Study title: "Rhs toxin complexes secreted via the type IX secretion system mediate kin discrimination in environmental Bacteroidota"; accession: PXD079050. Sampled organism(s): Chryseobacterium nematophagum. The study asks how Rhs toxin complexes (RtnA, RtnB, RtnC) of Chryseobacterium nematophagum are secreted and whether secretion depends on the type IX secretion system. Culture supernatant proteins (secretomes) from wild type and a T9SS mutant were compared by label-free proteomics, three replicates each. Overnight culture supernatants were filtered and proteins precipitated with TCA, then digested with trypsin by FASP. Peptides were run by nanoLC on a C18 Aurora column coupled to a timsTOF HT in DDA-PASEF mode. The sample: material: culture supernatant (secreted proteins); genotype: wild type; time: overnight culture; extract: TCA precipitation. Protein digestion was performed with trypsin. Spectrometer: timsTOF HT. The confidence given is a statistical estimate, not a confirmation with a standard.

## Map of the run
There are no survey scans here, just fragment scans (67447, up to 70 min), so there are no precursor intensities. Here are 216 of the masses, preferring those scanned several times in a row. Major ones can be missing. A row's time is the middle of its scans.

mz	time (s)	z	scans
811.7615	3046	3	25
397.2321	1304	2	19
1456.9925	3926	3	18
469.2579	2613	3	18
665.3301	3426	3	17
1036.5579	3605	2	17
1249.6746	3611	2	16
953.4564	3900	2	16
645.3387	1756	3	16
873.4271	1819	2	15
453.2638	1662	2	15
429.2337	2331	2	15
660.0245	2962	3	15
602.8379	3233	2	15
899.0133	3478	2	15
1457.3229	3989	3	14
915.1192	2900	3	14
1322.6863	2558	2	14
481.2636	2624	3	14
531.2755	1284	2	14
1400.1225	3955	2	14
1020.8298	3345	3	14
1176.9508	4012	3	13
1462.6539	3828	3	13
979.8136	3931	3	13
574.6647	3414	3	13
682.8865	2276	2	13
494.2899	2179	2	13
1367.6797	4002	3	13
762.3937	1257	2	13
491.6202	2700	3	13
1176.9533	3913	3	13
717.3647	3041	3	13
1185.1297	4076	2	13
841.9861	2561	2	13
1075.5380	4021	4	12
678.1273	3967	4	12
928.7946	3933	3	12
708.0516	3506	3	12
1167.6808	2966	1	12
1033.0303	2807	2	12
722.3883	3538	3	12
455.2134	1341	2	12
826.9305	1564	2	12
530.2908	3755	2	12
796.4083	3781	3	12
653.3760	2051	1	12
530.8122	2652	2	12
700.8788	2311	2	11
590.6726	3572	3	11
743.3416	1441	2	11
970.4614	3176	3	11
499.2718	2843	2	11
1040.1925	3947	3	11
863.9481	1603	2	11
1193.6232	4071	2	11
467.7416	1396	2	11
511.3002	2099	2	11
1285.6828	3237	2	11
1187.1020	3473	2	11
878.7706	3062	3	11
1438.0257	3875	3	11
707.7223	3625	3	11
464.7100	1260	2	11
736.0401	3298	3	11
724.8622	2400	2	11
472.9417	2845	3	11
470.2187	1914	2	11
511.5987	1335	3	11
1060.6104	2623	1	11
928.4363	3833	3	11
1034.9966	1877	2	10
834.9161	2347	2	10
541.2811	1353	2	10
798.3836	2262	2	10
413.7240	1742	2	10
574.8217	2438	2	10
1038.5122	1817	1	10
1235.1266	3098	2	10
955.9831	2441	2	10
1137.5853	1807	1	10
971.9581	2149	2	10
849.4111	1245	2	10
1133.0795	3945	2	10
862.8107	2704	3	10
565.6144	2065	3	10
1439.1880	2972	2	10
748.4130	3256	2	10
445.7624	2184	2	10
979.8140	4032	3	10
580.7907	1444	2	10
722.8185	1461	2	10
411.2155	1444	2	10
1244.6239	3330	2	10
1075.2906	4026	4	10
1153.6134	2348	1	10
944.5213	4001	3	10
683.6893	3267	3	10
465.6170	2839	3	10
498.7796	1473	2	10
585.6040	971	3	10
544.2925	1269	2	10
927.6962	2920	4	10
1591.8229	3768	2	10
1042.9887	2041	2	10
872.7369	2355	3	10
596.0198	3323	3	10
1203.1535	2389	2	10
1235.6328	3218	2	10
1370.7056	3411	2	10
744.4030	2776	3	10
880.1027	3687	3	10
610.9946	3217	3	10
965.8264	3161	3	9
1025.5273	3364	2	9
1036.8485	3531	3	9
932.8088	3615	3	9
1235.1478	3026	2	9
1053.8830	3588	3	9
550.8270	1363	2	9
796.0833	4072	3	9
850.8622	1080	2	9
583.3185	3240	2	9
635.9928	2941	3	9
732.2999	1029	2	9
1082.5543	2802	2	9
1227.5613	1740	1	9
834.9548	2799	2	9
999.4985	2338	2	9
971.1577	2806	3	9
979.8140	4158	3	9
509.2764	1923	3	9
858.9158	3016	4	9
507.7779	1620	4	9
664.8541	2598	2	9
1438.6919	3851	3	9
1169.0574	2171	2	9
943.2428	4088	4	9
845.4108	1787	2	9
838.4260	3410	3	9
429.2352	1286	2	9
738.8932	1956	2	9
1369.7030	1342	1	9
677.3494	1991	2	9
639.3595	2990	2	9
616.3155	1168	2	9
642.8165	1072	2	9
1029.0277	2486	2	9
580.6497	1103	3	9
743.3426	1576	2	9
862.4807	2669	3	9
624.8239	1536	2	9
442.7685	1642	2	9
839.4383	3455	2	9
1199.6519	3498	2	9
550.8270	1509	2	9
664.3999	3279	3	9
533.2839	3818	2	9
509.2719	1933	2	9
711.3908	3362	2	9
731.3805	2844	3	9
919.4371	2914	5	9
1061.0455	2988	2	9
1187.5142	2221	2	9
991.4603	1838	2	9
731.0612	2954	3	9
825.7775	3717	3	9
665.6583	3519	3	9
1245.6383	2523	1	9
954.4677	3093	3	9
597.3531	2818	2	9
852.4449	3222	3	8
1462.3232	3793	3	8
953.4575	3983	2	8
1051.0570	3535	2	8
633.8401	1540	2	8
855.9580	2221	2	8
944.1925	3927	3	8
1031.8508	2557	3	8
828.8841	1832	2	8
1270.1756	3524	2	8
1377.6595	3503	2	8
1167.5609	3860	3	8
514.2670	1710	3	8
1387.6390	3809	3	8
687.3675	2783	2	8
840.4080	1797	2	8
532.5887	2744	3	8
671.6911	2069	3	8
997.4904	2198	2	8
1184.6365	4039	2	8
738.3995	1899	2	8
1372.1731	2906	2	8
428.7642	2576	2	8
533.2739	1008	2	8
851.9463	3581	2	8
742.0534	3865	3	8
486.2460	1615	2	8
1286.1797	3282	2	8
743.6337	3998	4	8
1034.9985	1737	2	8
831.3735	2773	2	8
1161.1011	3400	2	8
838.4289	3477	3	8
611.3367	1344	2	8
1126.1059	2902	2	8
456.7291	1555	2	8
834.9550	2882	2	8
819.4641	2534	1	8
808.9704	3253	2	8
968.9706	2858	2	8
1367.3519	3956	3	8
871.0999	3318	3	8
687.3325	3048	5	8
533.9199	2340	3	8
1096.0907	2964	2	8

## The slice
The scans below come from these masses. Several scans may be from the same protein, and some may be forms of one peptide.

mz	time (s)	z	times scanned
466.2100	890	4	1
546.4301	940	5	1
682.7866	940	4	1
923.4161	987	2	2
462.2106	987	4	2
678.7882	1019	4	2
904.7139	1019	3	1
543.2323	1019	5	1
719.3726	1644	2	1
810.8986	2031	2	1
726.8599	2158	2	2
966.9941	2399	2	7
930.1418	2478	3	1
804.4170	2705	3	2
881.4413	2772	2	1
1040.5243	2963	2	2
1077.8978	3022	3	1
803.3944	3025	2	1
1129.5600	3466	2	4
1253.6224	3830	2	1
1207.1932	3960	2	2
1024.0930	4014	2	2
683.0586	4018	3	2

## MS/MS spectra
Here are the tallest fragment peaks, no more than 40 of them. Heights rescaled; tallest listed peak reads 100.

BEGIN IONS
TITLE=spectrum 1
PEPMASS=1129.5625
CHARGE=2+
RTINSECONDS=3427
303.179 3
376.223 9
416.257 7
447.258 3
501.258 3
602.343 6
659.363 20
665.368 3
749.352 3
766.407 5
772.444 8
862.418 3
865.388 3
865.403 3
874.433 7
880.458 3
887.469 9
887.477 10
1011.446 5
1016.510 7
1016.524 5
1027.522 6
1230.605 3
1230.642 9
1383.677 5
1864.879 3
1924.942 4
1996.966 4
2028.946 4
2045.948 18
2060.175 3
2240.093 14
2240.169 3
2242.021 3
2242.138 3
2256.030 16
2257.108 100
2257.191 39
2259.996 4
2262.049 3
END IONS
Possible sequences:
1. VIYASTDDYTLEDLGWLQR (prob. 99%)
Protein: TonB C-terminal domain-containing protein (D1632_05795, A0A3M7L9B7)
Peak annotations: y2 at 303.179; b3 at 376.223; y3 at 416.257; b4 at 447.258; y4 at 602.343; y5 at 659.363; y6 at 772.444; b8 at 865.388; y7 at 887.477; y8 at 1016.510; y10 at 1230.642; y16-H2O at 1864.879; y17-NH3 at 2028.946; y17 at 2045.948
Likely interfering peptide: FLAADENIQDIFNTQIYNK, charge 2, m/z 1129.06; its peaks: y6 at 766.407; b8 at 874.433; y8 at 1027.522; b11 at 1230.605; b17 at 1996.966

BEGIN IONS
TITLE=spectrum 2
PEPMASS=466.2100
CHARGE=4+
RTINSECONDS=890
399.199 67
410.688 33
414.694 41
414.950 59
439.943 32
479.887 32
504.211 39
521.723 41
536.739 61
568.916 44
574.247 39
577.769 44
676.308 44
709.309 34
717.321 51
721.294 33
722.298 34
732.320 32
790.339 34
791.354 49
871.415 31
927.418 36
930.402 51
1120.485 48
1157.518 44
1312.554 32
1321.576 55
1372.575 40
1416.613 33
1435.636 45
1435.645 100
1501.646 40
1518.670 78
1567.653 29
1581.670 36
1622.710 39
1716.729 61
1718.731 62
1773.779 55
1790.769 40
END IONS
Possible sequences:
1. AAHM(ox)SGHLNHNYNHDK (prob. 90%)
Protein: TonB C-terminal domain-containing protein (D1632_05795, A0A3M7L9B7)
Peak annotations: y3 at 399.199; b10^2 at 536.739; y9^2 at 577.769; y5 at 676.308; y12-H2O^2 at 709.309; b13^2 at 732.320; y6 at 790.339; b9-CH4SO at 871.415; y7 at 927.418; y12 at 1435.645; y15-NH3 at 1773.779; y15 at 1790.769

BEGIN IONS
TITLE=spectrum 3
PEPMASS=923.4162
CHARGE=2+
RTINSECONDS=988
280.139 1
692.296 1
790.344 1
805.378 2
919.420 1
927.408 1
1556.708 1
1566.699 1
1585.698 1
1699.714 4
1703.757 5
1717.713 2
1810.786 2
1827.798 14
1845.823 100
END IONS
Possible sequences:
1. AAHMSGHLNHNYNHDK (prob. 90%)
Protein: TonB C-terminal domain-containing protein (D1632_05795, A0A3M7L9B7)
Peak annotations: b3 at 280.139; b7 at 692.296; y6 at 790.344; b8 at 805.378; b9 at 919.420; y7 at 927.408; y13 at 1566.699; b15 at 1699.714; y14 at 1703.757; precursor at 1845.823

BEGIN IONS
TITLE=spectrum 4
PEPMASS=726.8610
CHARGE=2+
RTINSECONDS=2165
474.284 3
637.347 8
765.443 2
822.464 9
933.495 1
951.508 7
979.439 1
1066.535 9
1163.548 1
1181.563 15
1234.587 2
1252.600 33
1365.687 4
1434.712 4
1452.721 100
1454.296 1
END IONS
Possible sequences: none found

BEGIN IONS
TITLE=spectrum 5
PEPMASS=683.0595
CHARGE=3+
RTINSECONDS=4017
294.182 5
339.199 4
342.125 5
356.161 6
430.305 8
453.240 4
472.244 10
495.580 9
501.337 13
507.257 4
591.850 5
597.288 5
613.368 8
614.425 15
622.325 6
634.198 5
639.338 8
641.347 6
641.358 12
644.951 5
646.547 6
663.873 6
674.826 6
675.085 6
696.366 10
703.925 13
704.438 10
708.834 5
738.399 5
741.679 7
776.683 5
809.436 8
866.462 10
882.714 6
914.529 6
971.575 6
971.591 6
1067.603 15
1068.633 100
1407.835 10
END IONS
Possible sequences:
1. GIIVEEPQIPDEIIAIVAK (prob. 90%)
Protein: TonB C-terminal domain-containing protein (D1632_05795, A0A3M7L9B7)
Peak annotations: y4 at 430.305; y5 at 501.337; y6 at 614.425; internal PDEIIA at 639.338; b6 at 641.347; y13^2 at 703.925; b7 at 738.399; b8 at 866.462; y9 at 971.575; y10 at 1068.633

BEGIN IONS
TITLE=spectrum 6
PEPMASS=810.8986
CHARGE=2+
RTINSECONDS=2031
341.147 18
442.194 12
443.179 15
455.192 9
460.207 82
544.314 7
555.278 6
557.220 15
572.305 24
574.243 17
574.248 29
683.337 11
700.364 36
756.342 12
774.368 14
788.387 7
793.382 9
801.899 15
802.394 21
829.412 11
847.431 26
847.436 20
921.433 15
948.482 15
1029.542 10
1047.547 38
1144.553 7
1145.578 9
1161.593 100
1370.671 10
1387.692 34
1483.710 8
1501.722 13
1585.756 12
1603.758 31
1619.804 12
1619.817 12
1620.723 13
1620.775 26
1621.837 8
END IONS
Possible sequences:
1. SKENIQFTVNPENT (prob. 99%)
Protein: T9SS C-terminal target domain-containing protein (D1632_13150, A0A3M7L997)
Peak annotations: internal NPE at 341.147; b4-NH3 at 442.194; y4-NH3 at 443.179; internal NPEN at 455.192; y4 at 460.207; a5 at 544.314; b5-NH3 at 555.278; y5-NH3 at 557.220; b5 at 572.305; y5 at 574.248; b6-NH3 at 683.337; b6 at 700.364; y7 at 774.368; precursor-H2O^2 at 801.899; precursor-NH3^2 at 802.394; b7 at 847.431; y8 at 921.433; b8 at 948.482; b9-H2O at 1029.542; b9 at 1047.547; b10 at 1161.593; b12-NH3 at 1370.671; b12 at 1387.692; b13-H2O at 1483.710; b13 at 1501.722

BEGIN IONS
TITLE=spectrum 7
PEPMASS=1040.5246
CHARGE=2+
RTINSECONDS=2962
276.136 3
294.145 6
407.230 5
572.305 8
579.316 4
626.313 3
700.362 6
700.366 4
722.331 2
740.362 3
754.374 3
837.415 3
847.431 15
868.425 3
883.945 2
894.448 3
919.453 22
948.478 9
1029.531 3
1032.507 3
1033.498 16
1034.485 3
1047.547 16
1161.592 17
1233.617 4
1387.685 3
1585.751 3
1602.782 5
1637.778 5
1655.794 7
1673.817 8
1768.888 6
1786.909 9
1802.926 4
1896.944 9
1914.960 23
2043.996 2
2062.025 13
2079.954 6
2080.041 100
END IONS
Relative to scan 6, this peptide measures about 459.25 Da heavier. The peaks in common include that scan's b5, b6, b7, b8, b9, b10 and b12. Moved by the same mass: that scan's y4 to 919.453 (y8 here), y5 to 1033.498 (y9 here), y7 to 1233.617 (y11 here).
Possible sequences:
1. SKENIQFTVNPENTALQF (prob. 99%)
Protein: T9SS C-terminal target domain-containing protein (D1632_13150, A0A3M7L997)
Peak annotations: y2-H2O at 276.136; y2 at 294.145; y3 at 407.230; b5 at 572.305; y5 at 579.316; internal PENTAL at 626.313; b6 at 700.362; b15^2 at 837.415; b7 at 847.431; y8 at 919.453; b8 at 948.478; b9-H2O at 1029.531; y9 at 1033.498; b9 at 1047.547; b10 at 1161.592; y11 at 1233.617; b12 at 1387.685; b14-NH3 at 1585.751; b14 at 1602.782; b15-H2O at 1655.794; b15 at 1673.817; b16-H2O at 1768.888; b16 at 1786.909; b17-H2O at 1896.944; b17 at 1914.960; precursor at 2080.041

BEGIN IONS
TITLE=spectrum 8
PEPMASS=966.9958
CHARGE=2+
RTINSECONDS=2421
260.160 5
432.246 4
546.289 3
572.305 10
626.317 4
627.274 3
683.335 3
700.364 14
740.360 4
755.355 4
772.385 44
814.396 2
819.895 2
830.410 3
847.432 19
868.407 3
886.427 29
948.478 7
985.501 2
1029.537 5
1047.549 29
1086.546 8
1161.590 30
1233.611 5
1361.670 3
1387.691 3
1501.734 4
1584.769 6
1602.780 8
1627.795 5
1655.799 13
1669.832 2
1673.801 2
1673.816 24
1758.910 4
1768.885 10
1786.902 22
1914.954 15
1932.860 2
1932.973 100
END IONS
Relative to scan 7, this peptide measures about 147.06 Da lighter. The peaks in common include scan 7's b7, b8, b9, b10, b12, b14, b15 and b16. Shifted by that mass: that scan's y8 to 772.385 (y7 here), y9 to 886.427 (y8 here), y11 to 1086.546 (y10 here).
Possible sequences:
1. SKENIQFTVNPENTALQ (prob. 99%)
Protein: T9SS C-terminal target domain-containing protein (D1632_13150, A0A3M7L997)
Peak annotations: y2 at 260.160; y4 at 432.246; y5 at 546.289; b5 at 572.305; internal PENTAL at 626.317; b6-NH3 at 683.335; b6 at 700.364; y7-NH3 at 755.355; y7 at 772.385; b7-NH3 at 830.410; b7 at 847.432; y8 at 886.427; b8 at 948.478; y9 at 985.501; b9-H2O at 1029.537; b9 at 1047.549; y10 at 1086.546; b10 at 1161.590; y11 at 1233.611; y12 at 1361.670; b12 at 1387.691; b13 at 1501.734; b14-H2O at 1584.769; b14 at 1602.780; b15-H2O at 1655.799; b15 at 1673.816; a16 at 1758.910; b16-H2O at 1768.885; b16 at 1786.902; precursor at 1932.973

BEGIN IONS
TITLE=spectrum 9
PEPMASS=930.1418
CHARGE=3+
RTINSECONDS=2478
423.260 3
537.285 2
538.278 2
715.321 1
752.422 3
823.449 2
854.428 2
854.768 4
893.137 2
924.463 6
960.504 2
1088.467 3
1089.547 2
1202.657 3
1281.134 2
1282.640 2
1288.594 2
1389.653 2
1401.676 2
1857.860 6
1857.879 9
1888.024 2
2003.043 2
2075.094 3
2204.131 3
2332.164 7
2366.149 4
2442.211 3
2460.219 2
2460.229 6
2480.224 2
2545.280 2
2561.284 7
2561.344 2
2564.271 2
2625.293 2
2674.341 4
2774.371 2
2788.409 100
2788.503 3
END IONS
Possible sequences:
1. NLTQEEADKIQSTQIEHATLDLYK (prob. 99%)
Protein: Catalase (D1631_08225, A0A3M7TI88)
Peak annotations: y3 at 423.260; y4 at 538.278; b6 at 715.321; y6 at 752.422; y7 at 823.449; y22^3 at 854.428; y22^3 isotope at 854.768; precursor-NH3^3 at 924.463; y8 at 960.504; y9 at 1089.547; y10 at 1202.657; y22^2 at 1281.134; y16 at 1888.024; y17 at 2003.043; y20 at 2332.164; b21 at 2366.149; y21-H2O at 2442.211; y21 at 2460.229; y22 at 2561.284; b23-NH3 at 2625.293; y23 at 2674.341; precursor at 2788.409

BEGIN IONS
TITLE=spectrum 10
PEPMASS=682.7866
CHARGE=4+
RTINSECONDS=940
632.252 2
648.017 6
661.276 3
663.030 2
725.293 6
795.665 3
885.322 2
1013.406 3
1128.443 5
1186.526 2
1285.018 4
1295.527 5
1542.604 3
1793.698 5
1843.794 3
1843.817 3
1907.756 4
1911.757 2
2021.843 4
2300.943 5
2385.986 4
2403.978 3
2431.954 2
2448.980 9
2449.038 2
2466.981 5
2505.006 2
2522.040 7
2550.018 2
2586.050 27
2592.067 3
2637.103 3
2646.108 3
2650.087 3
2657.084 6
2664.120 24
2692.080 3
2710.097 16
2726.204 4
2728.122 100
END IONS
Compared with scan 2, the neutral mass is about 866.31 Da heavier. Moved by the same mass: scan 2's y5 to 1542.604 (y12 here), y7 to 1793.698 (y14 here), y15 to 2657.084 (y22 here).
Possible sequences:
1. AAHM(ox)SGHLNHNYNHDKC(cam)SC(cam)TDSR (prob. 99%)
Protein: TonB C-terminal domain-containing protein (D1632_05795, A0A3M7L9B7)
Peak annotations: y6 at 725.293; y7 at 885.322; y8 at 1013.406; y9 at 1128.443; b11 at 1186.526; y21-NH3^2 at 1285.018; y12 at 1542.604; y14 at 1793.698; b16 at 1843.794; y15 at 1907.756; y20-NH3 at 2431.954; y20 at 2448.980; b21 at 2466.981; y21-CH4SO at 2522.040; y21 at 2586.050; y22 at 2657.084; precursor at 2728.122

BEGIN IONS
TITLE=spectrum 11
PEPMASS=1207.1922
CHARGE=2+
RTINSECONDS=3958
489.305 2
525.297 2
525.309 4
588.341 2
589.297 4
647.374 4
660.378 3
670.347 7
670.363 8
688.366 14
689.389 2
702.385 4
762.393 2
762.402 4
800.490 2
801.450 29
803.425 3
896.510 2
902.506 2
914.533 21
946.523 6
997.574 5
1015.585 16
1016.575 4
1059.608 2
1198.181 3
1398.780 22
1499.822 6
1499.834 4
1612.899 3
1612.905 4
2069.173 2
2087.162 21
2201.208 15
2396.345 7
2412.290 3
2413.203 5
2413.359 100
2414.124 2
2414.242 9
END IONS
Possible sequences:
1. NFAIKINLILGDDAQTAKQIAR (prob. 40%)
Protein: Bestrophin (D1631_02890, A0A3M7TBR3), if the peptide is right
Peak annotations: b7 at 801.450; b8 at 914.533; precursor-H2O^2 at 1198.181; y14 at 1499.822; y15 at 1612.899; precursor at 2413.359

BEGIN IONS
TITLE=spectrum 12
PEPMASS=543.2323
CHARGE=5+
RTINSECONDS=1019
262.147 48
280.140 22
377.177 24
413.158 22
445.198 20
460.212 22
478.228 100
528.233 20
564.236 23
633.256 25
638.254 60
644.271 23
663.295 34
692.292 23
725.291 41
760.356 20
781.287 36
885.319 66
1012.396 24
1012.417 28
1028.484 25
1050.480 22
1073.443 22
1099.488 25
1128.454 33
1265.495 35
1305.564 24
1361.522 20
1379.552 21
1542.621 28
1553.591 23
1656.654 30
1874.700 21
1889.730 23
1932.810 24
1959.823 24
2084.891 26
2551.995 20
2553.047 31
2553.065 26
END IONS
Compared with scan 10, the neutral mass is about 15.99 Da lighter. Shared peaks include that scan's y6, y7, y9 and y12.
Possible sequences:
1. AAHMSGHLNHNYNHDKC(cam)SC(cam)TDSR (prob. 99%)
Protein: TonB C-terminal domain-containing protein (D1632_05795, A0A3M7L9B7)
Peak annotations: y2 at 262.147; b3 at 280.140; y3 at 377.177; internal HMSG at 413.158; b12^3 at 445.198; b9^2 at 460.212; y4 at 478.228; y10^2 at 633.256; y5 at 638.254; b17^3 at 663.295; b7 at 692.292; y6 at 725.291; y7 at 885.319; y9 at 1128.454; y10 at 1265.495; y11-H2O at 1361.522; y11 at 1379.552; y12 at 1542.621; y13 at 1656.654; y15-H2O at 1889.730; y21-H2O at 2551.995; y21-NH3 at 2553.047

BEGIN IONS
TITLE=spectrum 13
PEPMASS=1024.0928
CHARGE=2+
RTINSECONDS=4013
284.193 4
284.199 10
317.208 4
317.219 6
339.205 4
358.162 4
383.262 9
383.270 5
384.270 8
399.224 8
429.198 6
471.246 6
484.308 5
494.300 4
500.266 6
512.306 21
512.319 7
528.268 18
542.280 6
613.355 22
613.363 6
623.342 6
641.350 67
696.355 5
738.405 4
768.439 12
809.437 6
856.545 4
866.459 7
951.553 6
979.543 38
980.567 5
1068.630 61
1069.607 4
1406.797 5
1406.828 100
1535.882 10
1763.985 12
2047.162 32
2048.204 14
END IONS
Same neutral mass as scan 5, at another charge and at about the same time. Recurring here: scan 5's b6, b7, b8 and y10.
Possible sequences:
1. GIIVEEPQIPDEIIAIVAK (prob. 99%)
Protein: TonB C-terminal domain-containing protein (D1632_05795, A0A3M7L9B7)
Peak annotations: b3 at 284.199; y3 at 317.219; internal PQI at 339.205; internal VEE at 358.162; b4 at 383.262; internal IVEE at 471.246; y5-NH3 at 484.308; b5-H2O at 494.300; b5 at 512.306; a6 at 613.355; b6-H2O at 623.342; b6 at 641.350; b7 at 738.405; y14^2 at 768.439; y8 at 856.545; b8 at 866.459; a9 at 951.553; b9 at 979.543; y10 at 1068.630; y13 at 1406.828; y14 at 1535.882; y16 at 1763.985; precursor at 2047.162

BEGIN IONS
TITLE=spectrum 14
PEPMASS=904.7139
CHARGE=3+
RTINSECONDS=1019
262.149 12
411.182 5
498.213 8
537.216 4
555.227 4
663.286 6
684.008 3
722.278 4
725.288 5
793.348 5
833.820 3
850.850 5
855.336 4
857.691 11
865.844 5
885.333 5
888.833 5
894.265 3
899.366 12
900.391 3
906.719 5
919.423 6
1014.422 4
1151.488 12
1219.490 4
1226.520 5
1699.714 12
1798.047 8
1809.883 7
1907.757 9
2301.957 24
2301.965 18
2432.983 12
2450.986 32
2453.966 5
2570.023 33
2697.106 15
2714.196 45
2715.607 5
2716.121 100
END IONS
Same neutral mass as scan 12, in a different charge state and at about the same time. The peaks in common include that scan's y2, y6 and y7.
Possible sequences:
1. AAHMSGHLNHNYNHDKC(cam)SC(cam)TDSR (prob. 99%)
Protein: TonB C-terminal domain-containing protein (D1632_05795, A0A3M7L9B7)
Peak annotations: y2 at 262.149; b4 at 411.182; b5 at 498.213; b6-H2O at 537.216; b6 at 555.227; y6 at 725.288; y7 at 885.333; y14-NH3^2 at 888.833; b9 at 919.423; y19^2 at 1151.488; b15 at 1699.714; y15 at 1907.757; y19 at 2301.957; y20 at 2432.983; b21 at 2450.986; y21 at 2570.023

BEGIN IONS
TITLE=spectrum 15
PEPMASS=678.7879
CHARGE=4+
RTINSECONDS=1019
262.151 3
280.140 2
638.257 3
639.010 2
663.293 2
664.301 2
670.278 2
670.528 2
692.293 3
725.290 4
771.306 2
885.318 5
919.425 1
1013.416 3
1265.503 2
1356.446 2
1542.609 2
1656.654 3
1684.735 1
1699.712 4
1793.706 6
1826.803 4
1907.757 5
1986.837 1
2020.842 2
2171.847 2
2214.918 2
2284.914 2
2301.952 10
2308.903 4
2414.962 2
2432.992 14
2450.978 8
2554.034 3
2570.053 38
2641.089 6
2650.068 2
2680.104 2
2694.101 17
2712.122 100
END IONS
The same neutral mass as scan 12, in a different charge state and at about the same time. Shared peaks include that scan's b7, y2, y5, y6, y7, y10, y12 and y13.
Possible sequences:
1. AAHMSGHLNHNYNHDKC(cam)SC(cam)TDSR (prob. 99%)
Protein: TonB C-terminal domain-containing protein (D1632_05795, A0A3M7L9B7)
Peak annotations: y2 at 262.151; b3 at 280.140; y5 at 638.257; a7 at 664.301; b7 at 692.293; y6 at 725.290; y7 at 885.318; b9 at 919.425; y8 at 1013.416; y10 at 1265.503; y12 at 1542.609; y13 at 1656.654; b15 at 1699.712; y14 at 1793.706; y15 at 1907.757; y16 at 2020.842; y18 at 2214.918; y19-NH3 at 2284.914; y19 at 2301.952; y20-H2O at 2414.962; y20 at 2432.992; b21 at 2450.978; y21 at 2570.053; y22 at 2641.089; precursor at 2712.122

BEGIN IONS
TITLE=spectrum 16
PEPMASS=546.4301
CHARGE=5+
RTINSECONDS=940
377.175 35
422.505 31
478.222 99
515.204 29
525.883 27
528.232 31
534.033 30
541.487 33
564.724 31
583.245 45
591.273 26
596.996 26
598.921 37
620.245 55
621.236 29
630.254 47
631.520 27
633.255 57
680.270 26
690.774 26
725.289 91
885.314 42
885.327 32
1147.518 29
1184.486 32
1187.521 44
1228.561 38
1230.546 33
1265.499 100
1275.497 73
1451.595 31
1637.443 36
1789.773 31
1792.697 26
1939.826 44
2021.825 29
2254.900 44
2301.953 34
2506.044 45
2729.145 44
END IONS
Against scan 12, the neutral mass is about 15.99 Da heavier. Shared peaks include that scan's y3, y4, y6, y7, y10 and y10^2.
Possible sequences:
1. AAHM(ox)SGHLNHNYNHDKC(cam)SC(cam)TDSR (prob. 90%)
Protein: TonB C-terminal domain-containing protein (D1632_05795, A0A3M7L9B7)
Peak annotations: y3 at 377.175; y10^3 at 422.505; y4 at 478.222; b10-NH3^2 at 528.232; y9^2 at 564.724; y5-H2O at 620.245; y5-NH3 at 621.236; y10^2 at 633.255; y6 at 725.289; y7 at 885.314; y10 at 1265.499; b17-CH4SO at 1939.826; y19 at 2301.953

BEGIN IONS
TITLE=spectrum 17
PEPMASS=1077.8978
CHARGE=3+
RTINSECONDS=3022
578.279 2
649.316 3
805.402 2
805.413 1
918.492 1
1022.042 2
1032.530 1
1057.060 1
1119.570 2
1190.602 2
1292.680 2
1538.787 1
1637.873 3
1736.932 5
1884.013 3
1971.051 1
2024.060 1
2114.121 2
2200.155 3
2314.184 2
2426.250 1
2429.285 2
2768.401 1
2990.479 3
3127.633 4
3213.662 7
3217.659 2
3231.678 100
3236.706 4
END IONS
Possible sequences:
1. IKPSTVHSAFQIDNVVFSAASNLGVADQTKS (prob. 90%)
Protein: T9SS C-terminal target domain-containing protein (D1632_13150, A0A3M7L997)
Peak annotations: y5 at 578.279; y6 at 649.316; y8 at 805.402; y9 at 918.492; y10 at 1032.530; b20^2 at 1057.060; y11 at 1119.570; y12 at 1190.602; b12-NH3 at 1292.680; b14 at 1538.787; b15 at 1637.873; b16 at 1736.932; b17 at 1884.013; b18 at 1971.051; b19-H2O at 2024.060; b21 at 2200.155; b22 at 2314.184; y29 at 2990.479; precursor at 3231.678

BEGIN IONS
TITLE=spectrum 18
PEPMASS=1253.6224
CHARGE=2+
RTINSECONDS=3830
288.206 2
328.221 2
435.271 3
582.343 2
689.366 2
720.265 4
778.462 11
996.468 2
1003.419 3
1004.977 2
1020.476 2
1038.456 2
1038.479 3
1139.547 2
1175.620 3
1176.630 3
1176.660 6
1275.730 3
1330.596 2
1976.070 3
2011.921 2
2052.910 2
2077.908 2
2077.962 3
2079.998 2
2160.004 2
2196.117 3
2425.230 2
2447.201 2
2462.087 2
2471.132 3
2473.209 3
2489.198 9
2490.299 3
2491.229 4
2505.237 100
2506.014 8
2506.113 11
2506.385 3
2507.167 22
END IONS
Possible sequences:
1. FYTEQGNYDLVGNNLPVFFIR (prob. 90%)
Protein: Catalase (D1631_08225, A0A3M7TI88)
Peak annotations: y2 at 288.206; y3 at 435.271; y4 at 582.343; y6 at 778.462; b8 at 1003.419; y10 at 1176.660; y11 at 1275.730; b11 at 1330.596; y19 at 2196.117

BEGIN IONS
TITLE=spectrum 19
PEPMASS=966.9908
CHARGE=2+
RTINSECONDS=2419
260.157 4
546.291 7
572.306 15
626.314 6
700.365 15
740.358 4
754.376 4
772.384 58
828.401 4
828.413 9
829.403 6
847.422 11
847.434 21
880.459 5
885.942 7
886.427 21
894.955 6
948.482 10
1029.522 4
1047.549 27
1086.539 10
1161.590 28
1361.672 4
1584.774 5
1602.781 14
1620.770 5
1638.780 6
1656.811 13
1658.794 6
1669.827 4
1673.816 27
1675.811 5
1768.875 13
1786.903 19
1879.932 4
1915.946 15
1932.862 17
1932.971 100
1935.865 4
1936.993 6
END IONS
Same precursor as scan 8 and at about the same time. Shared peaks include that scan's b15, b16, y2, y5, y7, y8, y10 and y12.
Possible sequences:
1. SKENIQFTVNPENTALQ (prob. 99%)
Protein: T9SS C-terminal target domain-containing protein (D1632_13150, A0A3M7L997)
Peak annotations: y2 at 260.157; y5 at 546.291; b5 at 572.306; internal PENTAL at 626.314; b6 at 700.365; y7-H2O at 754.376; y7 at 772.384; b15-H2O^2 at 828.401; b7 at 847.434; y8 at 886.427; b8 at 948.482; b9 at 1047.549; y10 at 1086.539; b10 at 1161.590; y12 at 1361.672; b14-H2O at 1584.774; b14 at 1602.781; b15 at 1673.816; b16-H2O at 1768.875; b16 at 1786.903; precursor at 1932.971

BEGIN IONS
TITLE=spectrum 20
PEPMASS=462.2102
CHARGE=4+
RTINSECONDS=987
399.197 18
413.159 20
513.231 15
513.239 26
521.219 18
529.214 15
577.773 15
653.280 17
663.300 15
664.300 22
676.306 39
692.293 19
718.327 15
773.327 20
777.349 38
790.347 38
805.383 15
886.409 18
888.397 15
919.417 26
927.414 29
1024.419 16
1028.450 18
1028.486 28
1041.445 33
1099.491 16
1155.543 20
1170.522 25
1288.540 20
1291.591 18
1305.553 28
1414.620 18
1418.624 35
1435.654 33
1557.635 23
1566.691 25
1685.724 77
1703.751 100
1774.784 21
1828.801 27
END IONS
Same neutral mass as scan 3, in a different charge state and at about the same time. Recurring here: scan 3's b7, b8, b9, y6, y7, y13 and y14.
Possible sequences:
1. AAHMSGHLNHNYNHDK (prob. 99%)
Protein: TonB C-terminal domain-containing protein (D1632_05795, A0A3M7L9B7)
Peak annotations: y3 at 399.197; internal HMSG at 413.159; y4 at 513.239; y8^2 at 521.219; internal NHNY at 529.214; y9^2 at 577.773; a7 at 664.300; y5 at 676.306; b7 at 692.293; y12^2 at 718.327; y6-NH3 at 773.327; y6 at 790.347; b8 at 805.383; b9 at 919.417; y7 at 927.414; y8-NH3 at 1024.419; y8 at 1041.445; b11 at 1170.522; y10 at 1291.591; y12-NH3 at 1418.624; y12 at 1435.654; y13 at 1566.691; y14-H2O at 1685.724; y14 at 1703.751; y15 at 1774.784

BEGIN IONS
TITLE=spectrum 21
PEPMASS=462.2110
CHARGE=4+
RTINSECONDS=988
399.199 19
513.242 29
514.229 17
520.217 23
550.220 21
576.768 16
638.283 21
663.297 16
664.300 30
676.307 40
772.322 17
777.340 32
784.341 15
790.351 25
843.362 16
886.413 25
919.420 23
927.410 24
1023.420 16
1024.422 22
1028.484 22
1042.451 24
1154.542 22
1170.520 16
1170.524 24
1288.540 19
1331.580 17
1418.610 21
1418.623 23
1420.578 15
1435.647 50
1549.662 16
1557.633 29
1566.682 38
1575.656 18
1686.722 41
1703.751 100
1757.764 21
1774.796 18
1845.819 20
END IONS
The same neutral mass as scan 3, in a different charge state and at about the same time. The peaks in common include scan 3's b9, y6, y7, y13 and y14.
Possible sequences:
1. AAHMSGHLNHNYNHDK (prob. 99%)
Protein: TonB C-terminal domain-containing protein (D1632_05795, A0A3M7L9B7)
Peak annotations: y3 at 399.199; y4 at 513.242; b11-H2O^2 at 576.768; y5 at 676.307; b14-NH3^2 at 784.341; y6 at 790.351; b9 at 919.420; y7 at 927.410; y8-NH3 at 1024.422; y9 at 1154.542; b11 at 1170.524; y11-NH3 at 1331.580; y12-NH3 at 1418.623; y12 at 1435.647; y13-NH3 at 1549.662; y13 at 1566.682; y14-NH3 at 1686.722; y14 at 1703.751; y15-NH3 at 1757.764; y15 at 1774.796; precursor at 1845.819

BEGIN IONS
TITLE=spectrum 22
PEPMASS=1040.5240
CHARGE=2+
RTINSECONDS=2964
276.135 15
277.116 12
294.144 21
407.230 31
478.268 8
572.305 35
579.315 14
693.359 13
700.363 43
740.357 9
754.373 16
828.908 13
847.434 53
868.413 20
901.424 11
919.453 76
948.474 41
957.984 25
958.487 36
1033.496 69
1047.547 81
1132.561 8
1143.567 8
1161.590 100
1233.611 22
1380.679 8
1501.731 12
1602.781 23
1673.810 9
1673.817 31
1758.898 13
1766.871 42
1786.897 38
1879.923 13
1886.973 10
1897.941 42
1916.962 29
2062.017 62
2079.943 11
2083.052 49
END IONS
Same precursor as scan 7 and at about the same time. Recurring here: scan 7's b15, b16, y2, y3, y5, y8, y9 and y11.
Possible sequences:
1. SKENIQFTVNPENTALQF (prob. 99%)
Protein: T9SS C-terminal target domain-containing protein (D1632_13150, A0A3M7L997)
Peak annotations: y2-H2O at 276.135; y2-NH3 at 277.116; y2 at 294.144; y3 at 407.230; y4 at 478.268; b5 at 572.305; y5 at 579.315; y6 at 693.359; b6 at 700.363; b7 at 847.434; y8 at 919.453; b8 at 948.474; b17^2 at 957.984; b17^2 isotope at 958.487; y9 at 1033.496; b9 at 1047.547; y10 at 1132.561; b10 at 1161.590; y11 at 1233.611; y12 at 1380.679; b13 at 1501.731; b14 at 1602.781; b15 at 1673.810; a16 at 1758.898; b16 at 1786.897; b17-NH3 at 1897.941

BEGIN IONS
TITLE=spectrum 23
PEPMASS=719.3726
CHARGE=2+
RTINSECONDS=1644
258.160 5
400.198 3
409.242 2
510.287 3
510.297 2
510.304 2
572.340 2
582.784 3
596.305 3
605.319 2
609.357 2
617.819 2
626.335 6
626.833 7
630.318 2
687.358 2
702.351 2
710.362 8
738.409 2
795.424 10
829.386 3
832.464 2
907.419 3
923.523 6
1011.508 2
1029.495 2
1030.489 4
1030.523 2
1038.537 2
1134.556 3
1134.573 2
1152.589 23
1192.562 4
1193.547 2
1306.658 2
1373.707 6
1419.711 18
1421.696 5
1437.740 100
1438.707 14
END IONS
Possible sequences:
1. WVNDKGEVTYVK (prob. 99%)
Protein: Catalase (D1631_08225, A0A3M7TI88)
Peak annotations: a2 at 258.160; b3 at 400.198; y3 at 409.242; y4 at 510.297; y5 at 609.357; y11-NH3^2 at 617.819; y11^2 at 626.335; y11^2 isotope at 626.833; precursor-H2O^2 at 710.362; y6 at 738.409; y7 at 795.424; b7 at 829.386; y8 at 923.523; b9-H2O at 1011.508; b9 at 1029.495; y9 at 1038.537; y10-H2O at 1134.573; y10 at 1152.589; b10 at 1192.562; precursor at 1437.740

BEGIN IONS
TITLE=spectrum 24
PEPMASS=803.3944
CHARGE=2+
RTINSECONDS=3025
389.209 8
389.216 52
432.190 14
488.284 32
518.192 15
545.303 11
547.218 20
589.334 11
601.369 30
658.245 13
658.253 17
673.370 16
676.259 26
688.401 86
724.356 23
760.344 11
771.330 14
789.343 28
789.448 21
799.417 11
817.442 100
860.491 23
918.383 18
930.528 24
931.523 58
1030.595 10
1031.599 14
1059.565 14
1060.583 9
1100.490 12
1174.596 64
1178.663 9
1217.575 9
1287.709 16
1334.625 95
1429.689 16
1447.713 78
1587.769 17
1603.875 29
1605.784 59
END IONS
Possible sequences:
1. SALC(cam)DELESLVNQK (prob. 99%)
Protein: TonB C-terminal domain-containing protein (D1632_05795, A0A3M7L9B7)
Peak annotations: y3 at 389.216; b4 at 432.190; y4 at 488.284; internal LC(cam)DE at 518.192; b5 at 547.218; y5 at 601.369; b6-H2O at 658.253; b6 at 676.259; y6 at 688.401; y12^2 at 724.356; b7-H2O at 771.330; b7 at 789.343; y7 at 817.442; b8 at 918.383; y8 at 930.528; y9 at 1059.565; b10-H2O at 1100.490; y10 at 1174.596; b11 at 1217.575; y11 at 1334.625; y12-H2O at 1429.689; y12 at 1447.713; precursor at 1605.784

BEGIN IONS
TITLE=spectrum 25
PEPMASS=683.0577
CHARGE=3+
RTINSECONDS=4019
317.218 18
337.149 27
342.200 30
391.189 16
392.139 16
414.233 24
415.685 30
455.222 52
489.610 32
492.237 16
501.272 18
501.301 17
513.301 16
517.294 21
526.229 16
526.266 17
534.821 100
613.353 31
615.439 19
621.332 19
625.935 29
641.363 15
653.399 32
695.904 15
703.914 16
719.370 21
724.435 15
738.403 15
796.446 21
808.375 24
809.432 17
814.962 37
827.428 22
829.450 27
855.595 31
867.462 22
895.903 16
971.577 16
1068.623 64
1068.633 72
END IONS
Same precursor as scan 5 and at about the same time. Recurring here: that scan's b7, y9, y10 and y13^2.
Possible sequences:
1. GIIVEEPQIPDEIIAIVAK (prob. 90%)
Protein: TonB C-terminal domain-containing protein (D1632_05795, A0A3M7L9B7)
Peak annotations: y3 at 317.218; internal IVE at 342.200; y10^2 at 534.821; y13^2 at 703.914; b7 at 738.403; y9 at 971.577; y10 at 1068.633

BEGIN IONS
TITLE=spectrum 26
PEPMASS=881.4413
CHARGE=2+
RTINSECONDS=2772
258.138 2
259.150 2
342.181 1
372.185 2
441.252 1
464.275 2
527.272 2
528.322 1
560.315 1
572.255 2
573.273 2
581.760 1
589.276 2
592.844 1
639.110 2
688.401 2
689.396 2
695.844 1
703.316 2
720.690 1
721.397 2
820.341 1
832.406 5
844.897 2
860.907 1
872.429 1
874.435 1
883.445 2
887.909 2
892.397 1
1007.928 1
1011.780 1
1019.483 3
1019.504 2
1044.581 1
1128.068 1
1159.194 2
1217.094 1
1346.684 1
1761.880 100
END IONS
Possible sequences:
1. RSALC(cam)DELESLVNQK (prob. 60%)
Protein: TonB C-terminal domain-containing protein (D1632_05795, A0A3M7L9B7), if the peptide is right
Peak annotations: y3-NH3 at 372.185; b10-H2O^2 at 572.255; y6 at 688.401; b6 at 703.316; precursor-H2O^2 at 872.429; precursor at 1761.880

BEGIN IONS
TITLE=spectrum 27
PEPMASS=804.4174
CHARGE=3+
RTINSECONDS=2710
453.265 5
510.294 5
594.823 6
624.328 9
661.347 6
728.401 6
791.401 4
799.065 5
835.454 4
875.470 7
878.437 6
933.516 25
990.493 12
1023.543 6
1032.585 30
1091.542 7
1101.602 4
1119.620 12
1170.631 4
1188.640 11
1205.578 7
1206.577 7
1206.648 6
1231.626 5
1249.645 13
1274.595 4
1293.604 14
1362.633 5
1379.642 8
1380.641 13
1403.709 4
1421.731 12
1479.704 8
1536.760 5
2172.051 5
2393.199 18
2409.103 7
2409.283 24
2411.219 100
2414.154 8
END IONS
Possible sequences:
1. SKENIQFTVNPENTALQFTTK with an M+1 precursor (prob. 55%)
Protein: T9SS C-terminal target domain-containing protein (D1632_13150, A0A3M7L997), if the peptide is right
Peak annotations: y5 at 624.328; y9 at 1023.543; y11-H2O at 1231.626; y11 at 1249.645

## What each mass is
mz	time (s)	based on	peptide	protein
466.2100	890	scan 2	AAHM(ox)SGHLNHNYNHDK	TonB C-terminal domain-containing protein (A0A3M7L9B7)
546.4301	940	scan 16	AAHM(ox)SGHLNHNYNHDKC(cam)SC(cam)TDSR	TonB C-terminal domain-containing protein (A0A3M7L9B7)
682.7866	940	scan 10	AAHM(ox)SGHLNHNYNHDKC(cam)SC(cam)TDSR	TonB C-terminal domain-containing protein (A0A3M7L9B7)
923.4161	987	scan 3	AAHMSGHLNHNYNHDK	TonB C-terminal domain-containing protein (A0A3M7L9B7)
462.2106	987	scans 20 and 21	AAHMSGHLNHNYNHDK	TonB C-terminal domain-containing protein (A0A3M7L9B7)
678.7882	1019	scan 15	AAHMSGHLNHNYNHDKC(cam)SC(cam)TDSR	TonB C-terminal domain-containing protein (A0A3M7L9B7)
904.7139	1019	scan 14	AAHMSGHLNHNYNHDKC(cam)SC(cam)TDSR	TonB C-terminal domain-containing protein (A0A3M7L9B7)
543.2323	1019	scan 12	AAHMSGHLNHNYNHDKC(cam)SC(cam)TDSR	TonB C-terminal domain-containing protein (A0A3M7L9B7)
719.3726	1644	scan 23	WVNDKGEVTYVK	Catalase (A0A3M7TI88)
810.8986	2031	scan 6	SKENIQFTVNPENT	T9SS C-terminal target domain-containing protein (A0A3M7L997)
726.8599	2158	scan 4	unlabelled	-
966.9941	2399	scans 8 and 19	SKENIQFTVNPENTALQ	T9SS C-terminal target domain-containing protein (A0A3M7L997)
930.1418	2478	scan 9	NLTQEEADKIQSTQIEHATLDLYK	Catalase (A0A3M7TI88)
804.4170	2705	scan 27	SKENIQFTVNPENTALQFTTK with an M+1 precursor (uncertain)	T9SS C-terminal target domain-containing protein (A0A3M7L997), if the peptide is right
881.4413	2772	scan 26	RSALC(cam)DELESLVNQK (uncertain)	TonB C-terminal domain-containing protein (A0A3M7L9B7), if the peptide is right
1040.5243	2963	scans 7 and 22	SKENIQFTVNPENTALQF	T9SS C-terminal target domain-containing protein (A0A3M7L997)
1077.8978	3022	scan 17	IKPSTVHSAFQIDNVVFSAASNLGVADQTKS	T9SS C-terminal target domain-containing protein (A0A3M7L997)
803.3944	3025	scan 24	SALC(cam)DELESLVNQK	TonB C-terminal domain-containing protein (A0A3M7L9B7)
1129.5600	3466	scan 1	VIYASTDDYTLEDLGWLQR	TonB C-terminal domain-containing protein (A0A3M7L9B7)
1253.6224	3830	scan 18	FYTEQGNYDLVGNNLPVFFIR	Catalase (A0A3M7TI88)
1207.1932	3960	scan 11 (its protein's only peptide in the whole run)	NFAIKINLILGDDAQTAKQIAR (only a guess)	Bestrophin (A0A3M7TBR3), if the peptide is right (rests on one peptide)
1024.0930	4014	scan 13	GIIVEEPQIPDEIIAIVAK	TonB C-terminal domain-containing protein (A0A3M7L9B7)
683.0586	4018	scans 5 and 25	GIIVEEPQIPDEIIAIVAK	TonB C-terminal domain-containing protein (A0A3M7L9B7)

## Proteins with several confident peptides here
- Scans 1, 2, 3, 5, 10, 12, 13, 14, 15, 16, 20, 21, 24 and 25: 5 peptides of TonB C-terminal domain-containing protein (D1632_05795, A0A3M7L9B7). These scans cover residues 97-119, 187-205, 207-220 and 239-257 of its 387 residues. Scan 26 may belong here too.
- Scans 6, 7, 8, 17, 19 and 22: 4 peptides of T9SS C-terminal target domain-containing protein (D1632_13150, A0A3M7L997). These scans cover residues 149-196 of its 254 residues. Scan 27 may belong here too.
- Scans 9, 18 and 23: 3 peptides of Catalase (D1631_08225, A0A3M7TI88). These scans cover residues 130-150, 217-228 and 239-262 of its 507 residues.